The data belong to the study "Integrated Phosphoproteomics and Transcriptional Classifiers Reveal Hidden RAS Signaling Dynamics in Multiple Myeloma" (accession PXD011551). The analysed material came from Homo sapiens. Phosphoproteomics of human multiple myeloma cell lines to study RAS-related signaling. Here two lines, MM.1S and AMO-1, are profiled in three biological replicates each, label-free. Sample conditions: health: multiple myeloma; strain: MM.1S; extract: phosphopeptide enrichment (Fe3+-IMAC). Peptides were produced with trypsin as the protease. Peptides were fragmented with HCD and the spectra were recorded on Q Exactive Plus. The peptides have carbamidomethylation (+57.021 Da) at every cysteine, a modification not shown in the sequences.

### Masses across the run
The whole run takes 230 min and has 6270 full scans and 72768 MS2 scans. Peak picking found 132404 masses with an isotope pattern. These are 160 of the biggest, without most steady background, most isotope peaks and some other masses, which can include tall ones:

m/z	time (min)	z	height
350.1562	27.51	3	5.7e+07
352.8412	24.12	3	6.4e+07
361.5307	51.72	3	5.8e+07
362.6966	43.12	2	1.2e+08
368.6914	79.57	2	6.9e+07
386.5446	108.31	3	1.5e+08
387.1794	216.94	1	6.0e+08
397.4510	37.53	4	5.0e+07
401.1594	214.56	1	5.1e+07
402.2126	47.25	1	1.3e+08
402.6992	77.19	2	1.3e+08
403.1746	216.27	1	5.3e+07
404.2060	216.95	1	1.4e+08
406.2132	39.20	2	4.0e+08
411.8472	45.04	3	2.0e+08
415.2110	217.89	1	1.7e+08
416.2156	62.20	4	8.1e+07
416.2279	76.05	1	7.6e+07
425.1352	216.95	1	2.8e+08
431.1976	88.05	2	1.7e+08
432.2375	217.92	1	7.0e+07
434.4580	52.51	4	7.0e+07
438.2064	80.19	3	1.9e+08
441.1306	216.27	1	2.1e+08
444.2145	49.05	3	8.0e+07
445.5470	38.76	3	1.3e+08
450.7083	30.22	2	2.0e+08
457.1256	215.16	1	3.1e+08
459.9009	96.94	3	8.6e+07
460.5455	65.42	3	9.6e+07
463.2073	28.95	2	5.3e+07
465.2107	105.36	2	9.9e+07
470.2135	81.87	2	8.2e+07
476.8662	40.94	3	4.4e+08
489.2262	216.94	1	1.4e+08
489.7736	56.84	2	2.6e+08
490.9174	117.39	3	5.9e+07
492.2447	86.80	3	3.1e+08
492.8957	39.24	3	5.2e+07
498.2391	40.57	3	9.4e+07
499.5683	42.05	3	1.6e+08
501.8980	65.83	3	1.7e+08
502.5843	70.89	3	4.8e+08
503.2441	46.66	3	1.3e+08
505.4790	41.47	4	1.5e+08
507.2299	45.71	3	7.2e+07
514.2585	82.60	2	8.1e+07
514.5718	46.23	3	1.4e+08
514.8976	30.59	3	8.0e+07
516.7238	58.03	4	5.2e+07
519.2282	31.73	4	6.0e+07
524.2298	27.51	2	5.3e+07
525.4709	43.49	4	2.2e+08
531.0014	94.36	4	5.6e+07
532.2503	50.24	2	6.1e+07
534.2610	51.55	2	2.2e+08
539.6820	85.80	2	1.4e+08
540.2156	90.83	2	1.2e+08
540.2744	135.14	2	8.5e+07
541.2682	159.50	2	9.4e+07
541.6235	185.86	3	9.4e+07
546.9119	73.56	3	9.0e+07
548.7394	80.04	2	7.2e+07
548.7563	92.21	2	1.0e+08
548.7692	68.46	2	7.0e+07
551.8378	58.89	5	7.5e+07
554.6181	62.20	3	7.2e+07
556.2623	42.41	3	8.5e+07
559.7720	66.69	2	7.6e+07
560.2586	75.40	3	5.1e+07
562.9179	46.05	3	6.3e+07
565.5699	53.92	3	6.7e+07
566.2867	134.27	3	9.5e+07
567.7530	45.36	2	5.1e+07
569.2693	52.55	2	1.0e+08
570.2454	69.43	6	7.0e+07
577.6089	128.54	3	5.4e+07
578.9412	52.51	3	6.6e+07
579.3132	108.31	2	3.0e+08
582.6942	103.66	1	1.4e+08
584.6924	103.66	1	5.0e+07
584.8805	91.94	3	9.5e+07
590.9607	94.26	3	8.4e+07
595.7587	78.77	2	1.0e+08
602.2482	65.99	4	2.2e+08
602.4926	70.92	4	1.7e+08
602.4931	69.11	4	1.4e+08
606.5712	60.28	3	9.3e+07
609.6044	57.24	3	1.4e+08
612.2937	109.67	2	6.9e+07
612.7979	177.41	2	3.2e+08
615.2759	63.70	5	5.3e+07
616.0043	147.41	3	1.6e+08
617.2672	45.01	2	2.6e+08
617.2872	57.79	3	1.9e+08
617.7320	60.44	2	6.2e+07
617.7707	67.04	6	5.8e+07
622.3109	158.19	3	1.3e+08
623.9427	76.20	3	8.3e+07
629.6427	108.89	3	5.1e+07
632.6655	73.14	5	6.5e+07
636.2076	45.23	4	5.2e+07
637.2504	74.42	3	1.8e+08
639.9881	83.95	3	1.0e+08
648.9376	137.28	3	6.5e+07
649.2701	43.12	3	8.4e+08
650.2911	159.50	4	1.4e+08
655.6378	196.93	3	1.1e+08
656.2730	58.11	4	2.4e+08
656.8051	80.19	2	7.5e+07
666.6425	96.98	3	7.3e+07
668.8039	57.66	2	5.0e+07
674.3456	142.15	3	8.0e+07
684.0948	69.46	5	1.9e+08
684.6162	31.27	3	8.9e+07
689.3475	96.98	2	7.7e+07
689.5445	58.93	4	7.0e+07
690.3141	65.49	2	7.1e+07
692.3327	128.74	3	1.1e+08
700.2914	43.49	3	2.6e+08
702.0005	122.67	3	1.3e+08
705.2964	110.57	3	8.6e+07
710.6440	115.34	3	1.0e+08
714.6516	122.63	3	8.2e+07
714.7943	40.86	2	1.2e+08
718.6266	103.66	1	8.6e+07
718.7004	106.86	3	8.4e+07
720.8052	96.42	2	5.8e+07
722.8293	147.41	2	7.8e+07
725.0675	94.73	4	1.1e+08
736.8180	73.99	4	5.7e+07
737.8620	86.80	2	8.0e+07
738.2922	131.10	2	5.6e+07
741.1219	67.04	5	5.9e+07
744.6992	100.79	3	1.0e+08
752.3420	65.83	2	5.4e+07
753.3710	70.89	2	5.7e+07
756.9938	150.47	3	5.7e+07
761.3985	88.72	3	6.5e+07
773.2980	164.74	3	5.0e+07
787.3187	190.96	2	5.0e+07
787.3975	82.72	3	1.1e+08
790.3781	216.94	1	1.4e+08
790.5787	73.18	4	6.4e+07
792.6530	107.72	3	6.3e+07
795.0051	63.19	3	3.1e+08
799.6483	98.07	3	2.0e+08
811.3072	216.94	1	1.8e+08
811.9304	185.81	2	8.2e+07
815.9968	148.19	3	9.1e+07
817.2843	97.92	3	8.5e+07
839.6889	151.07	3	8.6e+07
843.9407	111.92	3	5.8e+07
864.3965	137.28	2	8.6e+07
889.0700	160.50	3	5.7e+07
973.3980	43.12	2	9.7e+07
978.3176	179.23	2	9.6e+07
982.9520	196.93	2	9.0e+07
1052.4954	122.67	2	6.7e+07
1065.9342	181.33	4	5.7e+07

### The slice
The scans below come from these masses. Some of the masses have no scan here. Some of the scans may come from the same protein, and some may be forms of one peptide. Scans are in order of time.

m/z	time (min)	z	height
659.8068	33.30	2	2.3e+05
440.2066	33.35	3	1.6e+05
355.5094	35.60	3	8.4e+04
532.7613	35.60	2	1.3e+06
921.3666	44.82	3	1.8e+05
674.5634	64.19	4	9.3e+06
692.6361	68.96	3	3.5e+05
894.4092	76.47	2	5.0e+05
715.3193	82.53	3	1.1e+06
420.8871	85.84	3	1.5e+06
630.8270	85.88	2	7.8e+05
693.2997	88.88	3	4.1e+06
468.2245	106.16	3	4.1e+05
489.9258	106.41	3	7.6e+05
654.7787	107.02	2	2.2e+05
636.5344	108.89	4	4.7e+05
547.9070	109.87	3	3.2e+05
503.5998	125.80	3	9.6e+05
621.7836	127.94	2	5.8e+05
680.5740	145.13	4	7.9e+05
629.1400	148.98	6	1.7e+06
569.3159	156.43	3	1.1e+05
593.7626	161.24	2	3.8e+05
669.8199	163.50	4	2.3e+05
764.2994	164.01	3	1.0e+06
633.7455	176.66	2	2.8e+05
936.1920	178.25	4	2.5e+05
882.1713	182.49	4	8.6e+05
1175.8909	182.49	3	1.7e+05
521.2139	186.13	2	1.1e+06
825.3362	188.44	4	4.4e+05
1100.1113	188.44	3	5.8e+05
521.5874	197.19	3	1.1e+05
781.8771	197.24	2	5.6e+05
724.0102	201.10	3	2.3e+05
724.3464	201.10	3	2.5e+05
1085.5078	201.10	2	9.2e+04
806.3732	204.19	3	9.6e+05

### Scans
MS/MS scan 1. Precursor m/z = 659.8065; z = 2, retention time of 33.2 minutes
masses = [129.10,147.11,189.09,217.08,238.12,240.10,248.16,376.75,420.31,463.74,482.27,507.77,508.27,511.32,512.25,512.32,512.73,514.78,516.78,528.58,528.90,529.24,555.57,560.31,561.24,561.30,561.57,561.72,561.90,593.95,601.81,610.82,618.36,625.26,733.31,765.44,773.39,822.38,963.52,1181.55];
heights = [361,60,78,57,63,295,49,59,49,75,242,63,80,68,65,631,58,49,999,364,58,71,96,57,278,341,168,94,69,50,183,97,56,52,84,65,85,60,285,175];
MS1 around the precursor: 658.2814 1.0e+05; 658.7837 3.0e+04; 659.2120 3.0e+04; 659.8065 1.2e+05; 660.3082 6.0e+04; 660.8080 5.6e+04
Peptide: STS(ph)PTFNKQTK - 0.98
Fragment matches: y1-H2O 129.10, y1 147.11, b2 189.09, y2 248.16, y8^2 482.27, y9-H3PO4^2 516.78, parent-H3PO4^2 610.82, y5 618.36, y6 765.44, y8 963.52

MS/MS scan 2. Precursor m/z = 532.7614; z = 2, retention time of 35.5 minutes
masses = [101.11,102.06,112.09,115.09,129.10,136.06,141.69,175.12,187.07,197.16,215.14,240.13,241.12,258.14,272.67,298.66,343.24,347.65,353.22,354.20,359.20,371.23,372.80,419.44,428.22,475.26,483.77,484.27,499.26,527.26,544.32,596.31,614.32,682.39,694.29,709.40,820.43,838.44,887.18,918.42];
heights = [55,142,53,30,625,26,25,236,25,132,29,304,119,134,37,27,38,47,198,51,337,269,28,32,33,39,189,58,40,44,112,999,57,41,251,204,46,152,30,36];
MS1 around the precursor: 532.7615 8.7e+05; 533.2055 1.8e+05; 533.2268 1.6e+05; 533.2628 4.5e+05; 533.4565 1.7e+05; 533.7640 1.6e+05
Peptide: KEIPAS(ph)PSR - 0.98
Fragment matches: a1 101.11, imm. E 102.06, imm. R-NH3 112.09, y1 175.12, b2-H2O 240.13, b2-NH3 241.12, b2 258.14, y6-H3PO4^2 298.66, a3 343.24, y6^2 347.65, b3-H2O 353.22, b3-NH3 354.20, y3 359.20, b3 371.23, y4-H3PO4 428.22, parent-H3PO4^2 483.77, y5-H3PO4 499.26, y6-H3PO4 596.31, y6 694.29, y7-H3PO4 709.40, y8-H3PO4 838.44

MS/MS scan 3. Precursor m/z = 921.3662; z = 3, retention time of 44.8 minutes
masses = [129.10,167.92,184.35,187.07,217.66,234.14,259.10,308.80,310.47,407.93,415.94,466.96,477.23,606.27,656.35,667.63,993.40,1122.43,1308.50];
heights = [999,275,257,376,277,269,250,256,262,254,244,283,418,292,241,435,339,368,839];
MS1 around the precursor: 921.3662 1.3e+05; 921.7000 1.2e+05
Peptide: AKKAEQGS(ph)EEEGEGEEEEEEGGESK with an M+1 precursor - 0.85
Fragment matches: y1-H2O 129.10, y2 234.14, y5 477.23, y6 606.27, y9 993.40, y10 1122.43, y12 1308.50

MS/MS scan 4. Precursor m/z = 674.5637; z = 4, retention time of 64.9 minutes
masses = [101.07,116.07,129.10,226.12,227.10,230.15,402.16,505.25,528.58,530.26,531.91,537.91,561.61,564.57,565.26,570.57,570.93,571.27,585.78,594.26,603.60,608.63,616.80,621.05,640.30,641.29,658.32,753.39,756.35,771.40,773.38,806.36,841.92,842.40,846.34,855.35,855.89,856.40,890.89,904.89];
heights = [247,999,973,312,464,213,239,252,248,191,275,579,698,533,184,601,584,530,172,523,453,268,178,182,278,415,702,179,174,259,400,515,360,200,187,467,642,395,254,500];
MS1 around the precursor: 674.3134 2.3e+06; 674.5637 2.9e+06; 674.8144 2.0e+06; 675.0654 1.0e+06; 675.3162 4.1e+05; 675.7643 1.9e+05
Peptide: none found

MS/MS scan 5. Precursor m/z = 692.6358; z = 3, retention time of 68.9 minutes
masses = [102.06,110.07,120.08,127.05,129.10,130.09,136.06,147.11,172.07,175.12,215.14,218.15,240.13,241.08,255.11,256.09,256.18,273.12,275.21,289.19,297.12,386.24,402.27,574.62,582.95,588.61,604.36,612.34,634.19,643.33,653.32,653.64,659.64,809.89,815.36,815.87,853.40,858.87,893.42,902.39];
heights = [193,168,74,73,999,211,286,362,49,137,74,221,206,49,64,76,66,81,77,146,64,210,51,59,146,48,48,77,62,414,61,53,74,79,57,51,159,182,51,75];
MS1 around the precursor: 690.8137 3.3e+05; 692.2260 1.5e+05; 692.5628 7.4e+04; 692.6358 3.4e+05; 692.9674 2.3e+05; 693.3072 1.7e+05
Peptide: NGTSSTCQDS(ph)PEKTTLAAK - 0.90; NGTSST(ph)CQDSPEKTTLAAK - 0.05
These differ only in where the modification sits.
Fragment matches, assuming the first: imm. E 102.06, y1-H2O 129.10, y1-NH3 130.09, y1 147.11, b2 172.07, y2 218.15, b3-H2O 255.11, b3-NH3 256.09, b3 273.12, y3 289.19, y4 402.27, y6 604.36, y15-H3PO4^2 809.89, y14^2 815.36, y16-H3PO4^2 853.40, y15^2 858.87, y16^2 902.39

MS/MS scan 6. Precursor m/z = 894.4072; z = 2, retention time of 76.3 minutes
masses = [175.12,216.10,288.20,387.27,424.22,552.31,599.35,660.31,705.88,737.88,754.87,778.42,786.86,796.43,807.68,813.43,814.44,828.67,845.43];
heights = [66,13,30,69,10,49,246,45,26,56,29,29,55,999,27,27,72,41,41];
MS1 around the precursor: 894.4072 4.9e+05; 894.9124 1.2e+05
Peptide: T(ph)CVFEKENDPTVLR - 0.35; TCVFEKENDPT(ph)VLR - 0.20
These differ only in where the modification sits.
Fragment matches, assuming the first: y1 175.12, y2 288.20, y3 387.27, y7-H2O 796.43, y7 814.44, parent-H3PO4^2 845.43

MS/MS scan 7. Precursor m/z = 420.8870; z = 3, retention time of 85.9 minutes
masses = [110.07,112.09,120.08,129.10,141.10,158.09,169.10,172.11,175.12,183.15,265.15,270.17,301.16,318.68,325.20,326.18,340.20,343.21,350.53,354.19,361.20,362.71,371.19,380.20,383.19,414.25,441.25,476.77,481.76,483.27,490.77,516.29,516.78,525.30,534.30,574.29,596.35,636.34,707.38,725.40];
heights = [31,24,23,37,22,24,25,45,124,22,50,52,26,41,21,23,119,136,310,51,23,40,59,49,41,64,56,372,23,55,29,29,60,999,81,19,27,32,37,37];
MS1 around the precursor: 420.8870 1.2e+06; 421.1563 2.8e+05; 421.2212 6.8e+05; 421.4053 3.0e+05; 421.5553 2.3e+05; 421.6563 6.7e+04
Peptide: LPARELS(ph)APAR - 0.99
Fragment matches: imm. R-NH3 112.09, int(PA-CO) 141.10, y1-NH3 158.09, int(PA) 169.10, y3^2 172.11, y1 175.12, a2 183.15, y3-H2O 325.20, y3-NH3 326.18, y3 343.21, y10^3 383.19, y4 414.25, y8-H3PO4^2 441.25, y9-H3PO4^2 476.77, y5-H3PO4 483.27, y10-H3PO4^2 525.30, y10^2 574.29, y6-H3PO4 596.35, y7-H3PO4 725.40

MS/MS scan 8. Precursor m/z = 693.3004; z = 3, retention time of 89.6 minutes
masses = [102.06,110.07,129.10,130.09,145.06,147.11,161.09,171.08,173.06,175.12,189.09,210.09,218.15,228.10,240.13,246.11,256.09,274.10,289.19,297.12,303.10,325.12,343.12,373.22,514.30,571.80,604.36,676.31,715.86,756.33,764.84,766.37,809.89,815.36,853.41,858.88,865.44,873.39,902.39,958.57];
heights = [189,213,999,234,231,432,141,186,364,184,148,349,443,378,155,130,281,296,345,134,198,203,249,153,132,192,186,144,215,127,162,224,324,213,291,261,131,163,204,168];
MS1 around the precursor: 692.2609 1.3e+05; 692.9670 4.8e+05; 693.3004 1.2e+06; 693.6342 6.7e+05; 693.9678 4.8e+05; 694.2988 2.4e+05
Peptide: N(deam)GTSSTCQDS(ph)PEKTTLAAK with an M+1 precursor - 0.90
Fragment matches: imm. E 102.06, y1-H2O 129.10, y1-NH3 130.09, a2 145.06, y1 147.11, int(TS-CO) 161.09, int(TS-H2O) 171.08, b2 173.06, int(TS) 189.09, y2 218.15, a3 246.11, b3-H2O 256.09, b3 274.10, y3 289.19, b4-H2O 343.12, y11-H3PO4^2 571.80, y6 604.36, y12-NH3^2 676.31, y13-H3PO4^2 715.86, y13-NH3^2 756.33, y13^2 764.84, y14-H3PO4^2 766.37, y15-H3PO4^2 809.89, y14^2 815.36, y16-H3PO4^2 853.41, y15^2 858.88, y16^2 902.39

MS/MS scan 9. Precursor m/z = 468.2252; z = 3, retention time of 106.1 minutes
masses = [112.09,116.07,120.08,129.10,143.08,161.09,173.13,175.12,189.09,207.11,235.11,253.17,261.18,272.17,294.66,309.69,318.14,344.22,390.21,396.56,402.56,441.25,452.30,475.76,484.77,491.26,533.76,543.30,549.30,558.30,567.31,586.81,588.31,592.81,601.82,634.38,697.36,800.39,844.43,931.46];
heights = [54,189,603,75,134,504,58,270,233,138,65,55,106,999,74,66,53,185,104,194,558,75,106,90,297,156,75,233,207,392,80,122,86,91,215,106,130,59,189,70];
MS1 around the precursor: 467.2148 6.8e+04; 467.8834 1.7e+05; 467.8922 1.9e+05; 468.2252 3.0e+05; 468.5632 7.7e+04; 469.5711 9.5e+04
Peptide: TSFSLSRPSS(ph)PR with an M+1 precursor - 0.50; TSFSLS(ph)RPSSPR with an M+1 precursor - 0.35; TSFSLSRPS(ph)SPR with an M+1 precursor - 0.05; TSFS(ph)LSRPSSPR with an M+1 precursor - 0.05
These differ only in where the modification sits.
Fragment matches, assuming the first: imm. R-NH3 112.09, imm. F 120.08, a2 161.09, y1 175.12, b2 189.09, int(SF-CO) 207.11, int(SF) 235.11, y2 272.17, b3-H2O 318.14, b7^2 390.21, y8-H3PO4^2 441.25, y9-H3PO4^2 484.77, y9^2 533.76, y10-H3PO4^2 558.30, y11-H3PO4^2 601.82

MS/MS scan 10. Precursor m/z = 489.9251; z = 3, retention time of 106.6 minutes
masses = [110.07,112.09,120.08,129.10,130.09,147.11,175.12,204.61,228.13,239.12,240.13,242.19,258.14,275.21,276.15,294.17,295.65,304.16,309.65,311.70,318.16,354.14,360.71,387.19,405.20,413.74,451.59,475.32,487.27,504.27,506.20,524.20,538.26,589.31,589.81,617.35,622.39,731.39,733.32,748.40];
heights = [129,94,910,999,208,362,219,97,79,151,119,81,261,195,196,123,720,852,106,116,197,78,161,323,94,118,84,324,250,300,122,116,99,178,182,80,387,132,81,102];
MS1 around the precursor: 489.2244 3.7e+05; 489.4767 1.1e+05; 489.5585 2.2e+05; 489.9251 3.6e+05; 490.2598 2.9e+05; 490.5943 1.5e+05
Peptide: KENPS(ph)PLFSIKK - 0.99
Fragment matches: imm. F 120.08, y1-H2O 129.10, y1-NH3 130.09, y1 147.11, b2-H2O 240.13, b2 258.14, y2 275.21, y5^2 311.70, b6-H3PO4^2 318.16, y4 475.32, b5-H3PO4 538.26, y5 622.39, b7-H3PO4 748.40

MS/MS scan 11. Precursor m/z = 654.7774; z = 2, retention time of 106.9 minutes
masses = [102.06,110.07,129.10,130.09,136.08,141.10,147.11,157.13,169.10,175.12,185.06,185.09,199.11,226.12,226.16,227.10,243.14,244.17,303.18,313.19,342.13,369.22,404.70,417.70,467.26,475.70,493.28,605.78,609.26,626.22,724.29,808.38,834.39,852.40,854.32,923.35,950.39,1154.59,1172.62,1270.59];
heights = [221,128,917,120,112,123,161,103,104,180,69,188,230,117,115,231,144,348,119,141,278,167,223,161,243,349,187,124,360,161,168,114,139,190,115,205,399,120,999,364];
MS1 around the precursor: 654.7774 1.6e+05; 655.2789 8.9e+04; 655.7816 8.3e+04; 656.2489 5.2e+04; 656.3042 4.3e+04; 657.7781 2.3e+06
Peptide: no peptide assigned

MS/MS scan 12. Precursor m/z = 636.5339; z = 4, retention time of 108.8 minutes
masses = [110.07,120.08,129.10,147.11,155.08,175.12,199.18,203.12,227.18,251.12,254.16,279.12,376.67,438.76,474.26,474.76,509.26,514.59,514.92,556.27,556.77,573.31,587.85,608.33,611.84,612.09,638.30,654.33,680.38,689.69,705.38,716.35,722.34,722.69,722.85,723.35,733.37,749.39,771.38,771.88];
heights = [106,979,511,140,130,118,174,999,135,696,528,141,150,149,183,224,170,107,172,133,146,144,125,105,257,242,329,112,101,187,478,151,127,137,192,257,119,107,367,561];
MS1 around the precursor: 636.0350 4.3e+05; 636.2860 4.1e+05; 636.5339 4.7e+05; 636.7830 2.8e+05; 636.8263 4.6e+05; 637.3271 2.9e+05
Peptide: FMEQSRS(ph)PSVS(ph)PSKQPVSTSSK with an M+2 precursor - 0.45; FMEQSRS(ph)PS(ph)VSPSKQPVSTSSK with an M+2 precursor - 0.10; FMEQS(ph)RSPSVS(ph)PSKQPVSTSSK with an M+2 precursor - 0.10; FMEQSRSPS(ph)VS(ph)PSKQPVSTSSK with an M+2 precursor - 0.10
These differ only in where the modification sits.
Fragment matches, assuming the first: imm. F 120.08, y1-H2O 129.10, y1 147.11, a2 251.12, b2 279.12, y5 509.26, y11^2 573.31, y6 608.33, y7 705.38

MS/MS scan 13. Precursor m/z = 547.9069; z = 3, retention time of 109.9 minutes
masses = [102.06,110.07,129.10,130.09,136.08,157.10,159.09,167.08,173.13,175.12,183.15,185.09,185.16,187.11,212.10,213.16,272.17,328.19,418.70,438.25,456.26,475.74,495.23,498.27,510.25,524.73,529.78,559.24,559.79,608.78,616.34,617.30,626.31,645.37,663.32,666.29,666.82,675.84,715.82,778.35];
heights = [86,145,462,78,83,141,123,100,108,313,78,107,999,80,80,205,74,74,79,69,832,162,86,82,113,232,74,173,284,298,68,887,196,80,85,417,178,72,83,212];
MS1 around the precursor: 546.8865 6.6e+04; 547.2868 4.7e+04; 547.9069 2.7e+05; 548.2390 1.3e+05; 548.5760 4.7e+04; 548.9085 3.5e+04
Peptide: LVDVS(ph)PDRGS(ph)PPSR - 0.98
Fragment matches: int(PS-CO) 157.10, int(PS-H2O) 167.08, y1 175.12, int(PS) 185.09, a2 185.16, b2 213.16, b3 328.19, y7^2 418.70, y4-H2O 438.25, y4 456.26, y9-H3PO4^2 475.74, y9^2 524.73, y10-H3PO4^2 559.24, y11-H3PO4^2 608.78, y12-H3PO4^2 666.29, y13-H3PO4^2 715.82

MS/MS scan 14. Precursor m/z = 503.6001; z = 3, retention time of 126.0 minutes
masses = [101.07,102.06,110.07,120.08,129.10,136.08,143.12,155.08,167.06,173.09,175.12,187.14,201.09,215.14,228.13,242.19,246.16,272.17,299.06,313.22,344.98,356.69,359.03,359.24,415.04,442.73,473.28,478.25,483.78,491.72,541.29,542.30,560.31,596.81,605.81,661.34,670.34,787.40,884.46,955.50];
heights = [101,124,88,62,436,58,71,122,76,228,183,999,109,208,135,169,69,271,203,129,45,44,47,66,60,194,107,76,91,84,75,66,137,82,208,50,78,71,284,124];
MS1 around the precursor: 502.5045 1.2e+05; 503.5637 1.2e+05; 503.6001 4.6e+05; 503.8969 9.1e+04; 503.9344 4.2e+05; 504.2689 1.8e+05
Peptide: TLLKAPGS(ph)TSNLAR - 0.75; TLLKAPGST(ph)SNLAR - 0.20
These differ only in where the modification sits.
Fragment matches, assuming the first: int(PG) 155.08, y1 175.12, a2 187.14, b2 215.14, int(NL) 228.13, int(LK) 242.19, y2 246.16, int(LKA) 313.22, y3 359.24, y9-H3PO4^2 442.73, y4 473.28, y10-H3PO4^2 478.25, y9^2 491.72, y5-H2O 542.30, y5 560.31, y8-H3PO4 787.40, y9-H3PO4 884.46, y10-H3PO4 955.50

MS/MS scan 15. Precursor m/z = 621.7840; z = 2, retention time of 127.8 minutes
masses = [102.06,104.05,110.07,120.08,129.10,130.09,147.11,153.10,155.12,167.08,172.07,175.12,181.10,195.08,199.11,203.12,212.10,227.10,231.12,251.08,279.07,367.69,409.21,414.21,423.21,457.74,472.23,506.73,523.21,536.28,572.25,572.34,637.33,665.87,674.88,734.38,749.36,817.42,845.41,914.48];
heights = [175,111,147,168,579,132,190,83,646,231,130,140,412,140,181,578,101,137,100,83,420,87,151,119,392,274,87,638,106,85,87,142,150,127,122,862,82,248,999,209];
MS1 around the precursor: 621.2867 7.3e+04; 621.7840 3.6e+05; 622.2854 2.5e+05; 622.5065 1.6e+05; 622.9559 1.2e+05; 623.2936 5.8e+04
Peptide: VMPT(ph)PTNQFK - 0.99
Fragment matches: imm. M 104.05, imm. F 120.08, y1-H2O 129.10, y1-NH3 130.09, y1 147.11, int(PT-H2O) 181.10, int(PT) 199.11, a2 203.12, b2 231.12, int(PT(ph)-CO) 251.08, int(PT(ph)) 279.07, y6^2 367.69, y7-H3PO4^2 409.21, y8-H3PO4^2 457.74, y8^2 506.73, y4 536.28, y9^2 572.25, y5 637.33, y6 734.38, y7-H3PO4 817.42, y8-H3PO4 914.48

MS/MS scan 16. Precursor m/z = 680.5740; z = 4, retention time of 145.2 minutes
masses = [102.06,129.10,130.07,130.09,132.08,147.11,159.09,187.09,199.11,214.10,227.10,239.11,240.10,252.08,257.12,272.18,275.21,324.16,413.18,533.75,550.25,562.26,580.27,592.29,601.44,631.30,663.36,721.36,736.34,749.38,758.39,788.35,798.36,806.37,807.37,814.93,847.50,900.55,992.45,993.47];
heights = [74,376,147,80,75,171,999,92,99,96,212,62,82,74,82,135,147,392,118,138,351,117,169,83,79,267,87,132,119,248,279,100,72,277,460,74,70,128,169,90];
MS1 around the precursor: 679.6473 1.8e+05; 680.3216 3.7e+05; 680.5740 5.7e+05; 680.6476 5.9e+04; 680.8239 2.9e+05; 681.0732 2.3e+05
Peptide: QQPPEPEWIGDGESTS(ph)PSDKVVKK with an M+1 precursor - 0.60; QQPPEPEWIGDGES(ph)TSPSDKVVKK with an M+1 precursor - 0.20; QQPPEPEWIGDGEST(ph)SPSDKVVKK with an M+1 precursor - 0.10
These differ only in where the modification sits.
Fragment matches, assuming the first: imm. E 102.06, y1-H2O 129.10, y1-NH3 130.09, y1 147.11, imm. W 159.09, int(PE-CO) 199.11, int(PE) 227.10, b2-H2O 239.11, b2-NH3 240.10, b2 257.12, y2 275.21, int(PPE) 324.16, int(PEW) 413.18, int(PPEPE) 550.25, b5-H2O 562.26, b5 580.27, y5 601.44, y13^2 721.36, y15-H3PO4^2 758.39, b7-H2O 788.35, y15-H2O^2 798.36, b7 806.37, y15^2 807.37, y16-H3PO4^2 814.93, y8 900.55, b8 992.45

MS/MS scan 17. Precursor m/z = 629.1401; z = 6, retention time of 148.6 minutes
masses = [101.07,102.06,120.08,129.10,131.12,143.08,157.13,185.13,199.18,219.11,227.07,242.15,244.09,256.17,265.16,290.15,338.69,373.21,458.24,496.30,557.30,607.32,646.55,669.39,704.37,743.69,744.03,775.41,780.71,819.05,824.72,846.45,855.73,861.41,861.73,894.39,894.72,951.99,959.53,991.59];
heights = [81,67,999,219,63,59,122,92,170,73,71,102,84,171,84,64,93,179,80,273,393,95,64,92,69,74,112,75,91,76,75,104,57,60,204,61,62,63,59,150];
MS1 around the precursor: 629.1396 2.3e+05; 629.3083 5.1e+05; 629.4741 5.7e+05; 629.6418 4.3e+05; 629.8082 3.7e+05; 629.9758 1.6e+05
Peptide: TKGGNVFAALIQDQS(ph)EEEEEEEKHPPKPAKPEK - 0.90
Fragment matches: imm. Q 101.07, imm. E 102.06, imm. F 120.08, y1-H2O 129.10, int(AA) 143.08, int(AL-CO) 157.13, int(AL) 185.13, int(FA) 219.11, y4-H2O^2 242.15, int(QD) 244.09, int(AAL) 256.17, int(FAA) 290.15, y3 373.21, b5 458.24, y9^2 496.30, b6 557.30, y6 669.39, b7 704.37, b8 775.41, y20^3 819.05, b9 846.45, b16-H2O^2 861.41, b10 959.53, y9 991.59

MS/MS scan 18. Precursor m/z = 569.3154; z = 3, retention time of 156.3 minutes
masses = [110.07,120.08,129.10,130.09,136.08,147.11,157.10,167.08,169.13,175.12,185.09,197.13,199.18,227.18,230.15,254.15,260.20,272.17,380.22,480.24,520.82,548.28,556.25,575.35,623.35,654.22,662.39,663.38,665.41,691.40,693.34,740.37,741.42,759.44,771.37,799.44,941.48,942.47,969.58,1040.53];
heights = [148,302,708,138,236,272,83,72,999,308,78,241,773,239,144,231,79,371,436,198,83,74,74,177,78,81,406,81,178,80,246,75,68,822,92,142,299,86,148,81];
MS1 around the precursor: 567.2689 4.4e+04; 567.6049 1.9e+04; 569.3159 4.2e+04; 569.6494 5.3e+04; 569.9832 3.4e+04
Peptide: IITKNS(ph)PLPSSIISR - 0.85
Fragment matches: y1 175.12, a2 199.18, b2 227.18, y7^2 380.22, y5 575.35, y6 662.39, y13-H3PO4^2 691.40, y13^2 740.37, y7-H2O 741.42, y7 759.44, y9 969.58

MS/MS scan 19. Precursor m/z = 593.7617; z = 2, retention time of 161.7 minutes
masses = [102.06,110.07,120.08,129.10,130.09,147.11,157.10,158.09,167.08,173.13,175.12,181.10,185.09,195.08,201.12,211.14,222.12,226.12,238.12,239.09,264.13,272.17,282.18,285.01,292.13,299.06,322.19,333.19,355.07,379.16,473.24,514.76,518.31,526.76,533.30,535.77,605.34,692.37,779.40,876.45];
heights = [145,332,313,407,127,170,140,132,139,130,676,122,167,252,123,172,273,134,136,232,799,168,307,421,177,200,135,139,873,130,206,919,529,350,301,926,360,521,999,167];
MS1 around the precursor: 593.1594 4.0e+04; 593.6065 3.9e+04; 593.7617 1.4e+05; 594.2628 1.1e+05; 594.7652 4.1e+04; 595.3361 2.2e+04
Peptide: (ac)-TS(ph)PSSSPVFR - 0.95
Fragment matches: imm. F 120.08, y1-NH3 158.09, y1 175.12, y2 322.19, y9-H3PO4^2 473.24, y4 518.31, y5 605.34, y6 692.37, y7 779.40, y8 876.45

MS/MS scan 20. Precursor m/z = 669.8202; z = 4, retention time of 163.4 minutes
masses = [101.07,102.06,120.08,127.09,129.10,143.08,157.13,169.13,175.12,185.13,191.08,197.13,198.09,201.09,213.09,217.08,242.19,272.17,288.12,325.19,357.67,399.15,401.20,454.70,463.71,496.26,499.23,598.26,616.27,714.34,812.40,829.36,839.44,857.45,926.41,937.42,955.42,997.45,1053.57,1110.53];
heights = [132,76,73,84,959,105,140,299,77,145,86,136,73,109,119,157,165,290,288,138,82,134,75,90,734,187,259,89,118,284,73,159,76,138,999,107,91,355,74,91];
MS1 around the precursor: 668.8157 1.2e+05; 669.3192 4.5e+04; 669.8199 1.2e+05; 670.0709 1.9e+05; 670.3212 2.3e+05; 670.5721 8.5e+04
Peptide: LKPSAS(ph)FGSPVQSEALAPDSMSHPR - 0.35; LKPS(ph)ASFGSPVQSEALAPDSMSHPR - 0.30; LKPSASFGS(ph)PVQSEALAPDSMSHPR - 0.20
These differ only in where the modification sits.
Fragment matches, assuming the first: imm. Q 101.07, imm. E 102.06, imm. F 120.08, int(AL-CO) 157.13, int(PV-CO) 169.13, y1 175.12, int(AL) 185.13, int(PV) 197.13, int(EA) 201.09, int(PD) 213.09, int(SE) 217.08, b2 242.19, y2 272.17, int(SEA) 288.12, int(PVQ) 325.19, y6^2 357.67, int(SEAL) 401.20, y8-H2O^2 454.70, y8^2 463.71, y4 496.26, y9^2 499.23, y6 714.34, y7 829.36, b9-H3PO4 857.45, y8 926.41, b9-H2O 937.42, y9 997.45, b11-H3PO4 1053.57, y10 1110.53

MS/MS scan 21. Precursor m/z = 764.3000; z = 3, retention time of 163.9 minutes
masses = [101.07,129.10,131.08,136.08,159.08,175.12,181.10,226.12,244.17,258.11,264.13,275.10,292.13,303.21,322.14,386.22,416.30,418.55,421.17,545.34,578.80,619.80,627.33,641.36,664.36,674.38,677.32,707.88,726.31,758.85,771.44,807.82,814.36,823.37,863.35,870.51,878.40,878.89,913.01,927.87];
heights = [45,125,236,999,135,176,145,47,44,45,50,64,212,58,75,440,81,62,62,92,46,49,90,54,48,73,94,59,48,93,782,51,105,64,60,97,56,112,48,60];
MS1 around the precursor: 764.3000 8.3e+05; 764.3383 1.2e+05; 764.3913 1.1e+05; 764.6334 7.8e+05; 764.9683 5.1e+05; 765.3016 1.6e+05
Peptide: SAYQEYDS(ph)DS(ph)DVPEELKR - 0.90
Fragment matches: imm. Q 101.07, a2 131.08, imm. Y 136.08, b2 159.08, y1 175.12, int(QE) 258.11, int(YQ-CO) 264.13, int(YQ) 292.13, y2 303.21, b3 322.14, y6^2 386.22, y3 416.30, int(YQE) 421.17, y4 545.34, y5 674.38, y12-H3PO4^2 726.31, y6 771.44, y7 870.51

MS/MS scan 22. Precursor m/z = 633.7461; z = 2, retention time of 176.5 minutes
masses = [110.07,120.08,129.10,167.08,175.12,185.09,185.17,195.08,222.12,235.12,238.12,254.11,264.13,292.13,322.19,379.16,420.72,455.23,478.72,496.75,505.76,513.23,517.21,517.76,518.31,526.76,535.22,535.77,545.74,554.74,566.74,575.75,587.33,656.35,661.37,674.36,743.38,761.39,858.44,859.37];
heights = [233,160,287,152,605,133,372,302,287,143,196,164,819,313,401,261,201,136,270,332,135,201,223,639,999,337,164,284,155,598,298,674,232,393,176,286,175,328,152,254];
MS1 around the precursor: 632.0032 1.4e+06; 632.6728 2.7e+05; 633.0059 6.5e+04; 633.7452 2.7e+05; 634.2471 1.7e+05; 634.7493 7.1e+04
Relative to scan 19, this peptide measures about 79.97 Da heavier. Shared peaks include scan 19's y1, y2 and y4. Shifted by that mass: that scan's y7 to 859.37.
Peptide: (ac)-TS(ph)PSSS(ph)PVFR - 0.95
Fragment matches: imm. F 120.08, y1 175.12, y2 322.19, y8^2 478.72, y9-H3PO4^2 513.23, y4 518.31, y5-H3PO4 587.33, y6-H3PO4 674.36, y7-H3PO4 761.39, y8-H3PO4 858.44, y7 859.37

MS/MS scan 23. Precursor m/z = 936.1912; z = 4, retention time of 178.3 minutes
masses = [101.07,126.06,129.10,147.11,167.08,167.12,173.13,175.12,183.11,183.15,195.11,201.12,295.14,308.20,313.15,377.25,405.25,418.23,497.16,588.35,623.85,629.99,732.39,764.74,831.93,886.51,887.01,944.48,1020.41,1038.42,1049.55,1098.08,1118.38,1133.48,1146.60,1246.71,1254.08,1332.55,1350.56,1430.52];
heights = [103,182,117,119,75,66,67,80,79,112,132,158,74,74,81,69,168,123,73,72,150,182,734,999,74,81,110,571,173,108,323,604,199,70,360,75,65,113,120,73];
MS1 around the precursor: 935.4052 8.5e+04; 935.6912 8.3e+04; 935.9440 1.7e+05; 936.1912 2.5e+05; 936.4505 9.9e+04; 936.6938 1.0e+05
Peptide: EVS(ph)LMHDEDPSQPPPLPEGTQEPHLLRPDAAEK with an M+2 precursor - 0.90
Fragment matches: imm. Q 101.07, y1-H2O 129.10, y1 147.11, int(PP-CO) 167.12, int(PP) 195.11, a2 201.12, int(PSQ-H2O) 295.14, int(PPL) 308.20, int(PSQ) 313.15, int(PPPL) 405.25, y4 418.23, int(HDED) 497.16, y11^2 623.85, y17^3 629.99, y20^3 732.39, y21^3 764.74, y17^2 944.48, b9-H3PO4 1038.42, y19^2 1049.55, y20^2 1098.08, b9-H2O 1118.38, y21^2 1146.60, b12-H3PO4 1350.56, b12-H2O 1430.52

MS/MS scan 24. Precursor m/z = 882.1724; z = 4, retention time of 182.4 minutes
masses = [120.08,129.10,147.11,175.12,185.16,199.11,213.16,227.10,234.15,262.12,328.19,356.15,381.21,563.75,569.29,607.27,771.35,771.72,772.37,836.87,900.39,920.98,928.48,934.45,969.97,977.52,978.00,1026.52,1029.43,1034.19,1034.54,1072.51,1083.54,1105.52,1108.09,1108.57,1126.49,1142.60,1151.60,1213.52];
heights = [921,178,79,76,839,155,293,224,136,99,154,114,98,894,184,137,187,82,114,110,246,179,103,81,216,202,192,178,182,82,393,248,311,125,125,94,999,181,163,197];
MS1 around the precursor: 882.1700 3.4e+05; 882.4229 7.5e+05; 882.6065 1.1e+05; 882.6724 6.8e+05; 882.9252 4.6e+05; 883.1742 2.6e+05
Peptide: LVDVSPDRGS(ph)PPSRVPQALNFSPEESDSTFSK - 0.40; LVDVS(ph)PDRGSPPSRVPQALNFSPEESDSTFSK - 0.35; LVDVSPDRGSPPS(ph)RVPQALNFSPEESDSTFSK - 0.20
These differ only in where the modification sits.
Fragment matches, assuming the first: imm. F 120.08, y1-H2O 129.10, y1 147.11, a2 185.16, int(PE-CO) 199.11, b2 213.16, int(PE) 227.10, y2 234.15, int(NF) 262.12, b3 328.19, int(PEE) 356.15, y3 381.21, y10^2 563.75, y5 569.29, y11^2 607.27, y7 771.35, b21^3 771.72, b14^2 772.37, y8 900.39, b18-H3PO4^2 920.98, b17^2 934.45, b18^2 969.97, b19-H3PO4^2 977.52, b19^2 1026.52, y9 1029.43, b20-H3PO4^2 1034.54, b20^2 1083.54, b21-H3PO4^2 1108.09, y10 1126.49, b22-H3PO4^2 1151.60, y11 1213.52

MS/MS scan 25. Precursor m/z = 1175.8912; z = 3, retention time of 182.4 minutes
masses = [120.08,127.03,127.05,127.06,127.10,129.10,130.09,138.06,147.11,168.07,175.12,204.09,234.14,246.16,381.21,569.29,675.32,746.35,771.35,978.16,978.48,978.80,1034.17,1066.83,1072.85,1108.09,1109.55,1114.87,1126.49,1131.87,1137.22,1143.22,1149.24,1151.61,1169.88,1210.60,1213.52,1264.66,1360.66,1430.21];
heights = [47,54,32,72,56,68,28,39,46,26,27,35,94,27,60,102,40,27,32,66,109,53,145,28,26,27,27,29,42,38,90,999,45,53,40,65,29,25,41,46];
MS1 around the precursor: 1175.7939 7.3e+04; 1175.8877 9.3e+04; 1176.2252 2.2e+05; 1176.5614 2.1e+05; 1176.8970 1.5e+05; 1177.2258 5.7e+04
Peptide: LVDVS(ph)PDRGSPPSRVPQALNFSPEESDSTFSK - 0.75; LVDVSPDRGS(ph)PPSRVPQALNFSPEESDSTFSK - 0.10
These differ only in where the modification sits.
Fragment matches, assuming the first: imm. F 120.08, y1-H2O 129.10, y1-NH3 130.09, y1 147.11, y2 234.14, y3 381.21, y5 569.29, y7 771.35, y29^3 1066.83, b21-H3PO4^2 1108.09, y10 1126.49, parent-H3PO4^3 1143.22, b22-H3PO4^2 1151.61, parent-H2O^3 1169.88, y22^2 1210.60, y11 1213.52, b24-H3PO4^2 1264.66, y25^2 1360.66, b27-H3PO4^2 1430.21

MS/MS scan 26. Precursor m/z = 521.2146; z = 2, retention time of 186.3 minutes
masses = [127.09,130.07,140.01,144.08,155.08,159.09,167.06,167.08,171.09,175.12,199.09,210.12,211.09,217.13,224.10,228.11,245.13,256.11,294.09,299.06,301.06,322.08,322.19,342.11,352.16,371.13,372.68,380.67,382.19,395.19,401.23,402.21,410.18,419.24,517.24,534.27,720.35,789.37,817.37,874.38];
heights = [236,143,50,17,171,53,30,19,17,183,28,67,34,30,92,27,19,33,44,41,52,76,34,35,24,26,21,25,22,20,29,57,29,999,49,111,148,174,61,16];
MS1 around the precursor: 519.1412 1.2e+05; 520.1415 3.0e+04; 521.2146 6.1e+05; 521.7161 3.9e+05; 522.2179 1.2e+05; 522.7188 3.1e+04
Peptide: GPS(ph)WDPFR - 0.99
Fragment matches: a2 127.09, b2 155.08, imm. W 159.09, y1 175.12, int(PF-CO) 217.13, b3-H3PO4 224.10, int(PF) 245.13, a3 294.09, b3 322.08, y2 322.19, y5-NH3^2 352.16, y6-H3PO4^2 395.19, y3-H2O 401.23, y3-NH3 402.21, b4-H3PO4 410.18, y3 419.24, y4-NH3 517.24, y4 534.27, y5 720.35, y6-H3PO4 789.37

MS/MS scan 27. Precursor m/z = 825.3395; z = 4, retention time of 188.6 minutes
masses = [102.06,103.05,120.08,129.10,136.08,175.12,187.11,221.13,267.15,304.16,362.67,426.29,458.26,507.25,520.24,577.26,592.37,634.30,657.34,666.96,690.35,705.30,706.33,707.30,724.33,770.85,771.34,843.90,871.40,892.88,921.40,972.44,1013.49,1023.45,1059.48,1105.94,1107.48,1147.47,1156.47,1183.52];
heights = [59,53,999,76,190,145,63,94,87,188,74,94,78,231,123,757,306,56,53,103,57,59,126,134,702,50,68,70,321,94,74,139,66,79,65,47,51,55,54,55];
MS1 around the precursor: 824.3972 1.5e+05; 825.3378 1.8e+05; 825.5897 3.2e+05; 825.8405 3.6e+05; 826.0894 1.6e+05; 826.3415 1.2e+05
Peptide: LRRPS(ph)PPEPWDEEDGAS(ph)CSTFFGSEER - 0.90; LRRPS(ph)PPEPWDEEDGASCS(ph)TFFGSEER - 0.05
These differ only in where the modification sits.
Fragment matches, assuming the first: imm. E 102.06, imm. F 120.08, y1 175.12, y2 304.16, y6^2 362.67, b3 426.29, b8-H3PO4^2 458.26, b8^2 507.25, y4 520.24, y5 577.26, b5-H3PO4 592.37, b11-H3PO4^2 657.34, b5 690.35, b11^2 706.33, y6-NH3 707.30, y6 724.33, b12^2 770.85, b12^2 13C 771.34, b14-H3PO4^2 843.90, y7 871.40, b14^2 892.88, b15^2 921.40, y8 972.44, b8 1013.49, y9 1059.48

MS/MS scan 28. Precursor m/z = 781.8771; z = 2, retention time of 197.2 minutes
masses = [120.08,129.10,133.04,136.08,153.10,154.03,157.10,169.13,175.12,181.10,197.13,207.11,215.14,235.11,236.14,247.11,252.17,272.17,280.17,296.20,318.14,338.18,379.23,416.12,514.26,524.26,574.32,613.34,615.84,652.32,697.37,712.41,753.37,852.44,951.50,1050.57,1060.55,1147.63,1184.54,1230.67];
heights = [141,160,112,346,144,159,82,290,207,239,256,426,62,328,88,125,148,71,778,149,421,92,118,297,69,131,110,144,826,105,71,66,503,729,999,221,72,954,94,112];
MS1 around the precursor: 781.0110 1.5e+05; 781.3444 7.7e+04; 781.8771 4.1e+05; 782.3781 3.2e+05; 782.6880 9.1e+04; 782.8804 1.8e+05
Peptide: AYT(ph)PVVVTQWYR - 0.99
Fragment matches: imm. Y 136.08, int(PV-CO) 169.13, y1 175.12, int(PV) 197.13, a2 207.11, b2 235.11, int(PVV) 296.20, b3-H3PO4 318.14, y2 338.18, b3 416.12, b5-H3PO4 514.26, y3 524.26, y9^2 574.32, b6-H3PO4 613.34, y10-H3PO4^2 615.84, y4 652.32, y11-H3PO4^2 697.37, b7-H3PO4 712.41, y5 753.37, y6 852.44, y7 951.50, y8 1050.57, y9 1147.63, y10-H3PO4 1230.67

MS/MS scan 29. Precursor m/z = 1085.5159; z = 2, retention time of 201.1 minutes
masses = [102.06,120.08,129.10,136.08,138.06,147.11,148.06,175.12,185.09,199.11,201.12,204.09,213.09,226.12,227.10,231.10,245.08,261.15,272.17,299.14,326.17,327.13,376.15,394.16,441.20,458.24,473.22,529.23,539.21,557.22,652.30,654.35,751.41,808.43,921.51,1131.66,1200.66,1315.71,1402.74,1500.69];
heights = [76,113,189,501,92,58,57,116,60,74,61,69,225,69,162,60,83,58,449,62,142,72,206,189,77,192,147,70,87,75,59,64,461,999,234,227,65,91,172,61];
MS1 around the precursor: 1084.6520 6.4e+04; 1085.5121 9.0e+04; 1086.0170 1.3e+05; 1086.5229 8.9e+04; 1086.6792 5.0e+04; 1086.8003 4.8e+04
Peptide: ETYYLSDS(ph)PLLGPPVGEPR - 0.90
Fragment matches: a1 102.06, imm. Y 136.08, y1 175.12, int(EP-CO) 199.11, int(LS) 201.12, b2-H2O 213.09, int(EP) 227.10, b2 231.10, y2 272.17, int(YY-CO) 299.14, int(YY) 327.13, b3-H2O 376.15, b3 394.16, y4 458.24, a4 529.23, b4-H2O 539.21, b4 557.22, b5-H2O 652.30, y6 654.35, y7 751.41, y8 808.43, y9 921.51, y11 1131.66, y13-H3PO4 1315.71, y14-H3PO4 1402.74

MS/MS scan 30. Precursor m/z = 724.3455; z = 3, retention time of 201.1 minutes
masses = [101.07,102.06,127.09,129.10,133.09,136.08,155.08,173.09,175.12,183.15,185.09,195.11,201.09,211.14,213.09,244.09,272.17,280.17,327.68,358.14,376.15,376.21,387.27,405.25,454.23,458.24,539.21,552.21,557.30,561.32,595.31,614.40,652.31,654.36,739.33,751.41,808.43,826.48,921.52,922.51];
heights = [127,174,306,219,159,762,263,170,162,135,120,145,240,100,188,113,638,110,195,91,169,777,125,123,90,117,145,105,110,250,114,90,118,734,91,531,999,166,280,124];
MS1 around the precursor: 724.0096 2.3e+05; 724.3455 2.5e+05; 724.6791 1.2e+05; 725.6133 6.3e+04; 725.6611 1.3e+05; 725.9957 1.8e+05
Peptide: ETYYLSDS(ph)PLLGPPVGEPR with an M+1 precursor - 0.75; ETYYLS(ph)DSPLLGPPVGEPR with an M+1 precursor - 0.10
These differ only in where the modification sits.
Fragment matches, assuming the first: a1 102.06, int(GP-CO) 127.09, imm. Y 136.08, int(GP) 155.08, y1 175.12, int(PL-CO) 183.15, int(PP) 195.11, int(PL) 211.14, b2-H2O 213.09, y2 272.17, y6^2 327.68, b3-H2O 376.15, y7^2 376.21, y4 458.24, b4-H2O 539.21, y5 557.30, y6 654.36, b6-H2O 739.33, y7 751.41, y8 808.43, y9 921.52

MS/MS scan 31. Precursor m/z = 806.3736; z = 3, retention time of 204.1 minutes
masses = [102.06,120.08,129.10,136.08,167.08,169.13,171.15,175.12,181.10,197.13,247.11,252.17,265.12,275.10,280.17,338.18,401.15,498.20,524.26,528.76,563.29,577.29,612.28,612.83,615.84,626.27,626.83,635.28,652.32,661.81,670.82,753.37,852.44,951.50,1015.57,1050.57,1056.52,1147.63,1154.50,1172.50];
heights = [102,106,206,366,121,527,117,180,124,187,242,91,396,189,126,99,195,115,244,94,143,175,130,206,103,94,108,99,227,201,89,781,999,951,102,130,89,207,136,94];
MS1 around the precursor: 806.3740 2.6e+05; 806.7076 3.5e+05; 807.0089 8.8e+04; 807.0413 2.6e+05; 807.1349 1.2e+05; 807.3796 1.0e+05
Relative to scan 28, this peptide measures about 854.36 Da heavier. Recurring here: that scan's y2, y3, y4, y5, y6, y7, y8 and y9.
Peptide: EYGS(ph)PLKAYT(ph)PVVVTQWYR - 0.95
Fragment matches: a1 102.06, imm. Y 136.08, int(PV-CO) 169.13, y1 175.12, int(PV) 197.13, a2 265.12, b2-H2O 275.10, y2 338.18, y3 524.26, y10-H3PO4^2 615.84, y4 652.32, y5 753.37, y6 852.44, y7 951.50, y8 1050.57, y9 1147.63, b10-H3PO4 1172.50

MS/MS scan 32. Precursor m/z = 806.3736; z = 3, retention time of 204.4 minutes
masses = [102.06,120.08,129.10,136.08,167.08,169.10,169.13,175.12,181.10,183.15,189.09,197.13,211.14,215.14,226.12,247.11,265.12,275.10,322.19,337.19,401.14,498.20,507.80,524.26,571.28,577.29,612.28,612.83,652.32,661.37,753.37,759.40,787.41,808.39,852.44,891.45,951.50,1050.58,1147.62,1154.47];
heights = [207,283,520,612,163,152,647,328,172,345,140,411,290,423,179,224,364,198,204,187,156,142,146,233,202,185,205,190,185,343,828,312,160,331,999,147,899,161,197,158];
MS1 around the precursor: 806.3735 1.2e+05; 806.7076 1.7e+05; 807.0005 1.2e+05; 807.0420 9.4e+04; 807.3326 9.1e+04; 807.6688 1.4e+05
Same precursor as scan 31 and at about the same time. Shared peaks include that scan's y1, y3, y4, y5, y6, y7, y8 and y9.
Peptide: EYGS(ph)PLKAYT(ph)PVVVTQWYR - 0.75; EYGSPLKAY(ph)T(ph)PVVVTQWYR - 0.05
These differ only in where the modification sits.
Fragment matches, assuming the first: a1 102.06, imm. Y 136.08, int(PV-CO) 169.13, y1 175.12, int(PL-CO) 183.15, int(PV) 197.13, int(PL) 211.14, a2 265.12, b2-H2O 275.10, y3 524.26, y4 652.32, y5 753.37, y6 852.44, y7 951.50, y8 1050.58, y9 1147.62

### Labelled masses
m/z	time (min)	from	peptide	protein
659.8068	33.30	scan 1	STS(ph)PTFNKQTK	BRIP1
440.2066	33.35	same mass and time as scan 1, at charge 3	STS(ph)PTFNKQTK	BRIP1
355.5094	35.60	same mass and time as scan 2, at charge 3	KEIPAS(ph)PSR	GTSE1
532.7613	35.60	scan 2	KEIPAS(ph)PSR	GTSE1
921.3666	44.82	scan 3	AKKAEQGS(ph)EEEGEGEEEEEEGGESK with an M+1 precursor	ABCF1
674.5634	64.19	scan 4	unknown	-
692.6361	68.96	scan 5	NGTSSTCQDS(ph)PEKTTLAAK (site uncertain)	BRIP1
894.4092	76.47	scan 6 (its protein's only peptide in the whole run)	T(ph)CVFEKENDPTVLR (only a guess)	ACACB, if the peptide is right (rests on one peptide)
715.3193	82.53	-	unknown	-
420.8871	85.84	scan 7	LPARELS(ph)APAR	ISCU
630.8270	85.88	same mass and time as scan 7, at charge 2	LPARELS(ph)APAR	ISCU
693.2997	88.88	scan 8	N(deam)GTSSTCQDS(ph)PEKTTLAAK with an M+1 precursor	BRIP1
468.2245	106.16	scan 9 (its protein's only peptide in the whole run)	TSFSLSRPSS(ph)PR with an M+1 precursor (site uncertain)	REXO1 (rests on one peptide)
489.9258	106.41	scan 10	KENPS(ph)PLFSIKK	PHRF1
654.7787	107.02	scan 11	unknown	-
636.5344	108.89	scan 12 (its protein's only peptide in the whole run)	FMEQSRS(ph)PSVS(ph)PSKQPVSTSSK with an M+2 precursor (only a guess)	VPS50, if the peptide is right (rests on one peptide)
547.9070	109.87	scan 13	LVDVS(ph)PDRGS(ph)PPSR	GTSE1
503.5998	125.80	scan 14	TLLKAPGS(ph)TSNLAR (site uncertain)	GTSE1
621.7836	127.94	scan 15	VMPT(ph)PTNQFK	GTSE1
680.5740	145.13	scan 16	QQPPEPEWIGDGESTS(ph)PSDKVVKK with an M+1 precursor (site uncertain)	ABCF1
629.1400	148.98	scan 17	TKGGNVFAALIQDQS(ph)EEEEEEEKHPPKPAKPEK	ABCF1
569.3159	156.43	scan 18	IITKNS(ph)PLPSSIISR	BRIP1
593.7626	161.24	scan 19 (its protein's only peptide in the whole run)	(ac)-TS(ph)PSSSPVFR	TRPV2 (rests on one peptide)
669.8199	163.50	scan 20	LKPSAS(ph)FGSPVQSEALAPDSMSHPR (site uncertain)	BLTP3A
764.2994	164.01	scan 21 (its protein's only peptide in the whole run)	SAYQEYDS(ph)DS(ph)DVPEELKR	VPS50 (rests on one peptide)
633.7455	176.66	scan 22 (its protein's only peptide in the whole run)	(ac)-TS(ph)PSSS(ph)PVFR	TRPV2 (rests on one peptide)
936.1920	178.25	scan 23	EVS(ph)LMHDEDPSQPPPLPEGTQEPHLLRPDAAEK with an M+2 precursor	PHRF1
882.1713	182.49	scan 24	LVDVSPDRGS(ph)PPSRVPQALNFSPEESDSTFSK (site uncertain)	GTSE1
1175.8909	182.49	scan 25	LVDVS(ph)PDRGSPPSRVPQALNFSPEESDSTFSK (site uncertain)	GTSE1
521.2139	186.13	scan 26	GPS(ph)WDPFR	HSPB1
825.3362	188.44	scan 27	LRRPS(ph)PPEPWDEEDGAS(ph)CSTFFGSEER (site uncertain)	PHRF1
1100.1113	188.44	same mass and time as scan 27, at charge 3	LRRPS(ph)PPEPWDEEDGAS(ph)CSTFFGSEER (site uncertain)	PHRF1
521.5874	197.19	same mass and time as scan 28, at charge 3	AYT(ph)PVVVTQWYR	CDK11A
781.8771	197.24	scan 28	AYT(ph)PVVVTQWYR	CDK11A
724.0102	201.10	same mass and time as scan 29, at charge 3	ETYYLSDS(ph)PLLGPPVGEPR	GTSE1
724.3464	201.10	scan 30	ETYYLSDS(ph)PLLGPPVGEPR with an M+1 precursor (site uncertain)	GTSE1
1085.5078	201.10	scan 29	ETYYLSDS(ph)PLLGPPVGEPR	GTSE1
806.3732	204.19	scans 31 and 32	EYGS(ph)PLKAYT(ph)PVVVTQWYR	CDK11A

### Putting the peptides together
- Scans 1, 5, 8 and 18: 3 peptides of Fanconi anemia group J protein (BRIP1, Q9BX63). These scans cover residues 119-137, 951-965 and 988-998 of its 1249 residues.
- Scans 2, 13, 14, 15, 24, 25, 29 and 30: 6 peptides of G2 and S phase-expressed protein 1 (GTSE1, Q9NYZ3). These scans cover residues 164-182, 257-265, 315-328, 462-471 and 590-621 of its 739 residues.
- Scans 3, 16 and 17: 3 peptides of ATP-binding cassette sub-family F member 1 (ABCF1, Q8NE71). These scans cover residues 7-30, 126-158 and 221-245 of its 845 residues.
- Scans 10, 23 and 27: 3 peptides of PHD and RING finger domain-containing protein 1 (PHRF1, Q9P1Y6). These scans cover residues 810-821, 932-958 and 1322-1354 of its 1649 residues.
- Scans 28, 31 and 32: 2 peptides of Cyclin-dependent kinase 11A (CDK11A, Q9UQ88). These scans cover residues 574-592 of its 783 residues.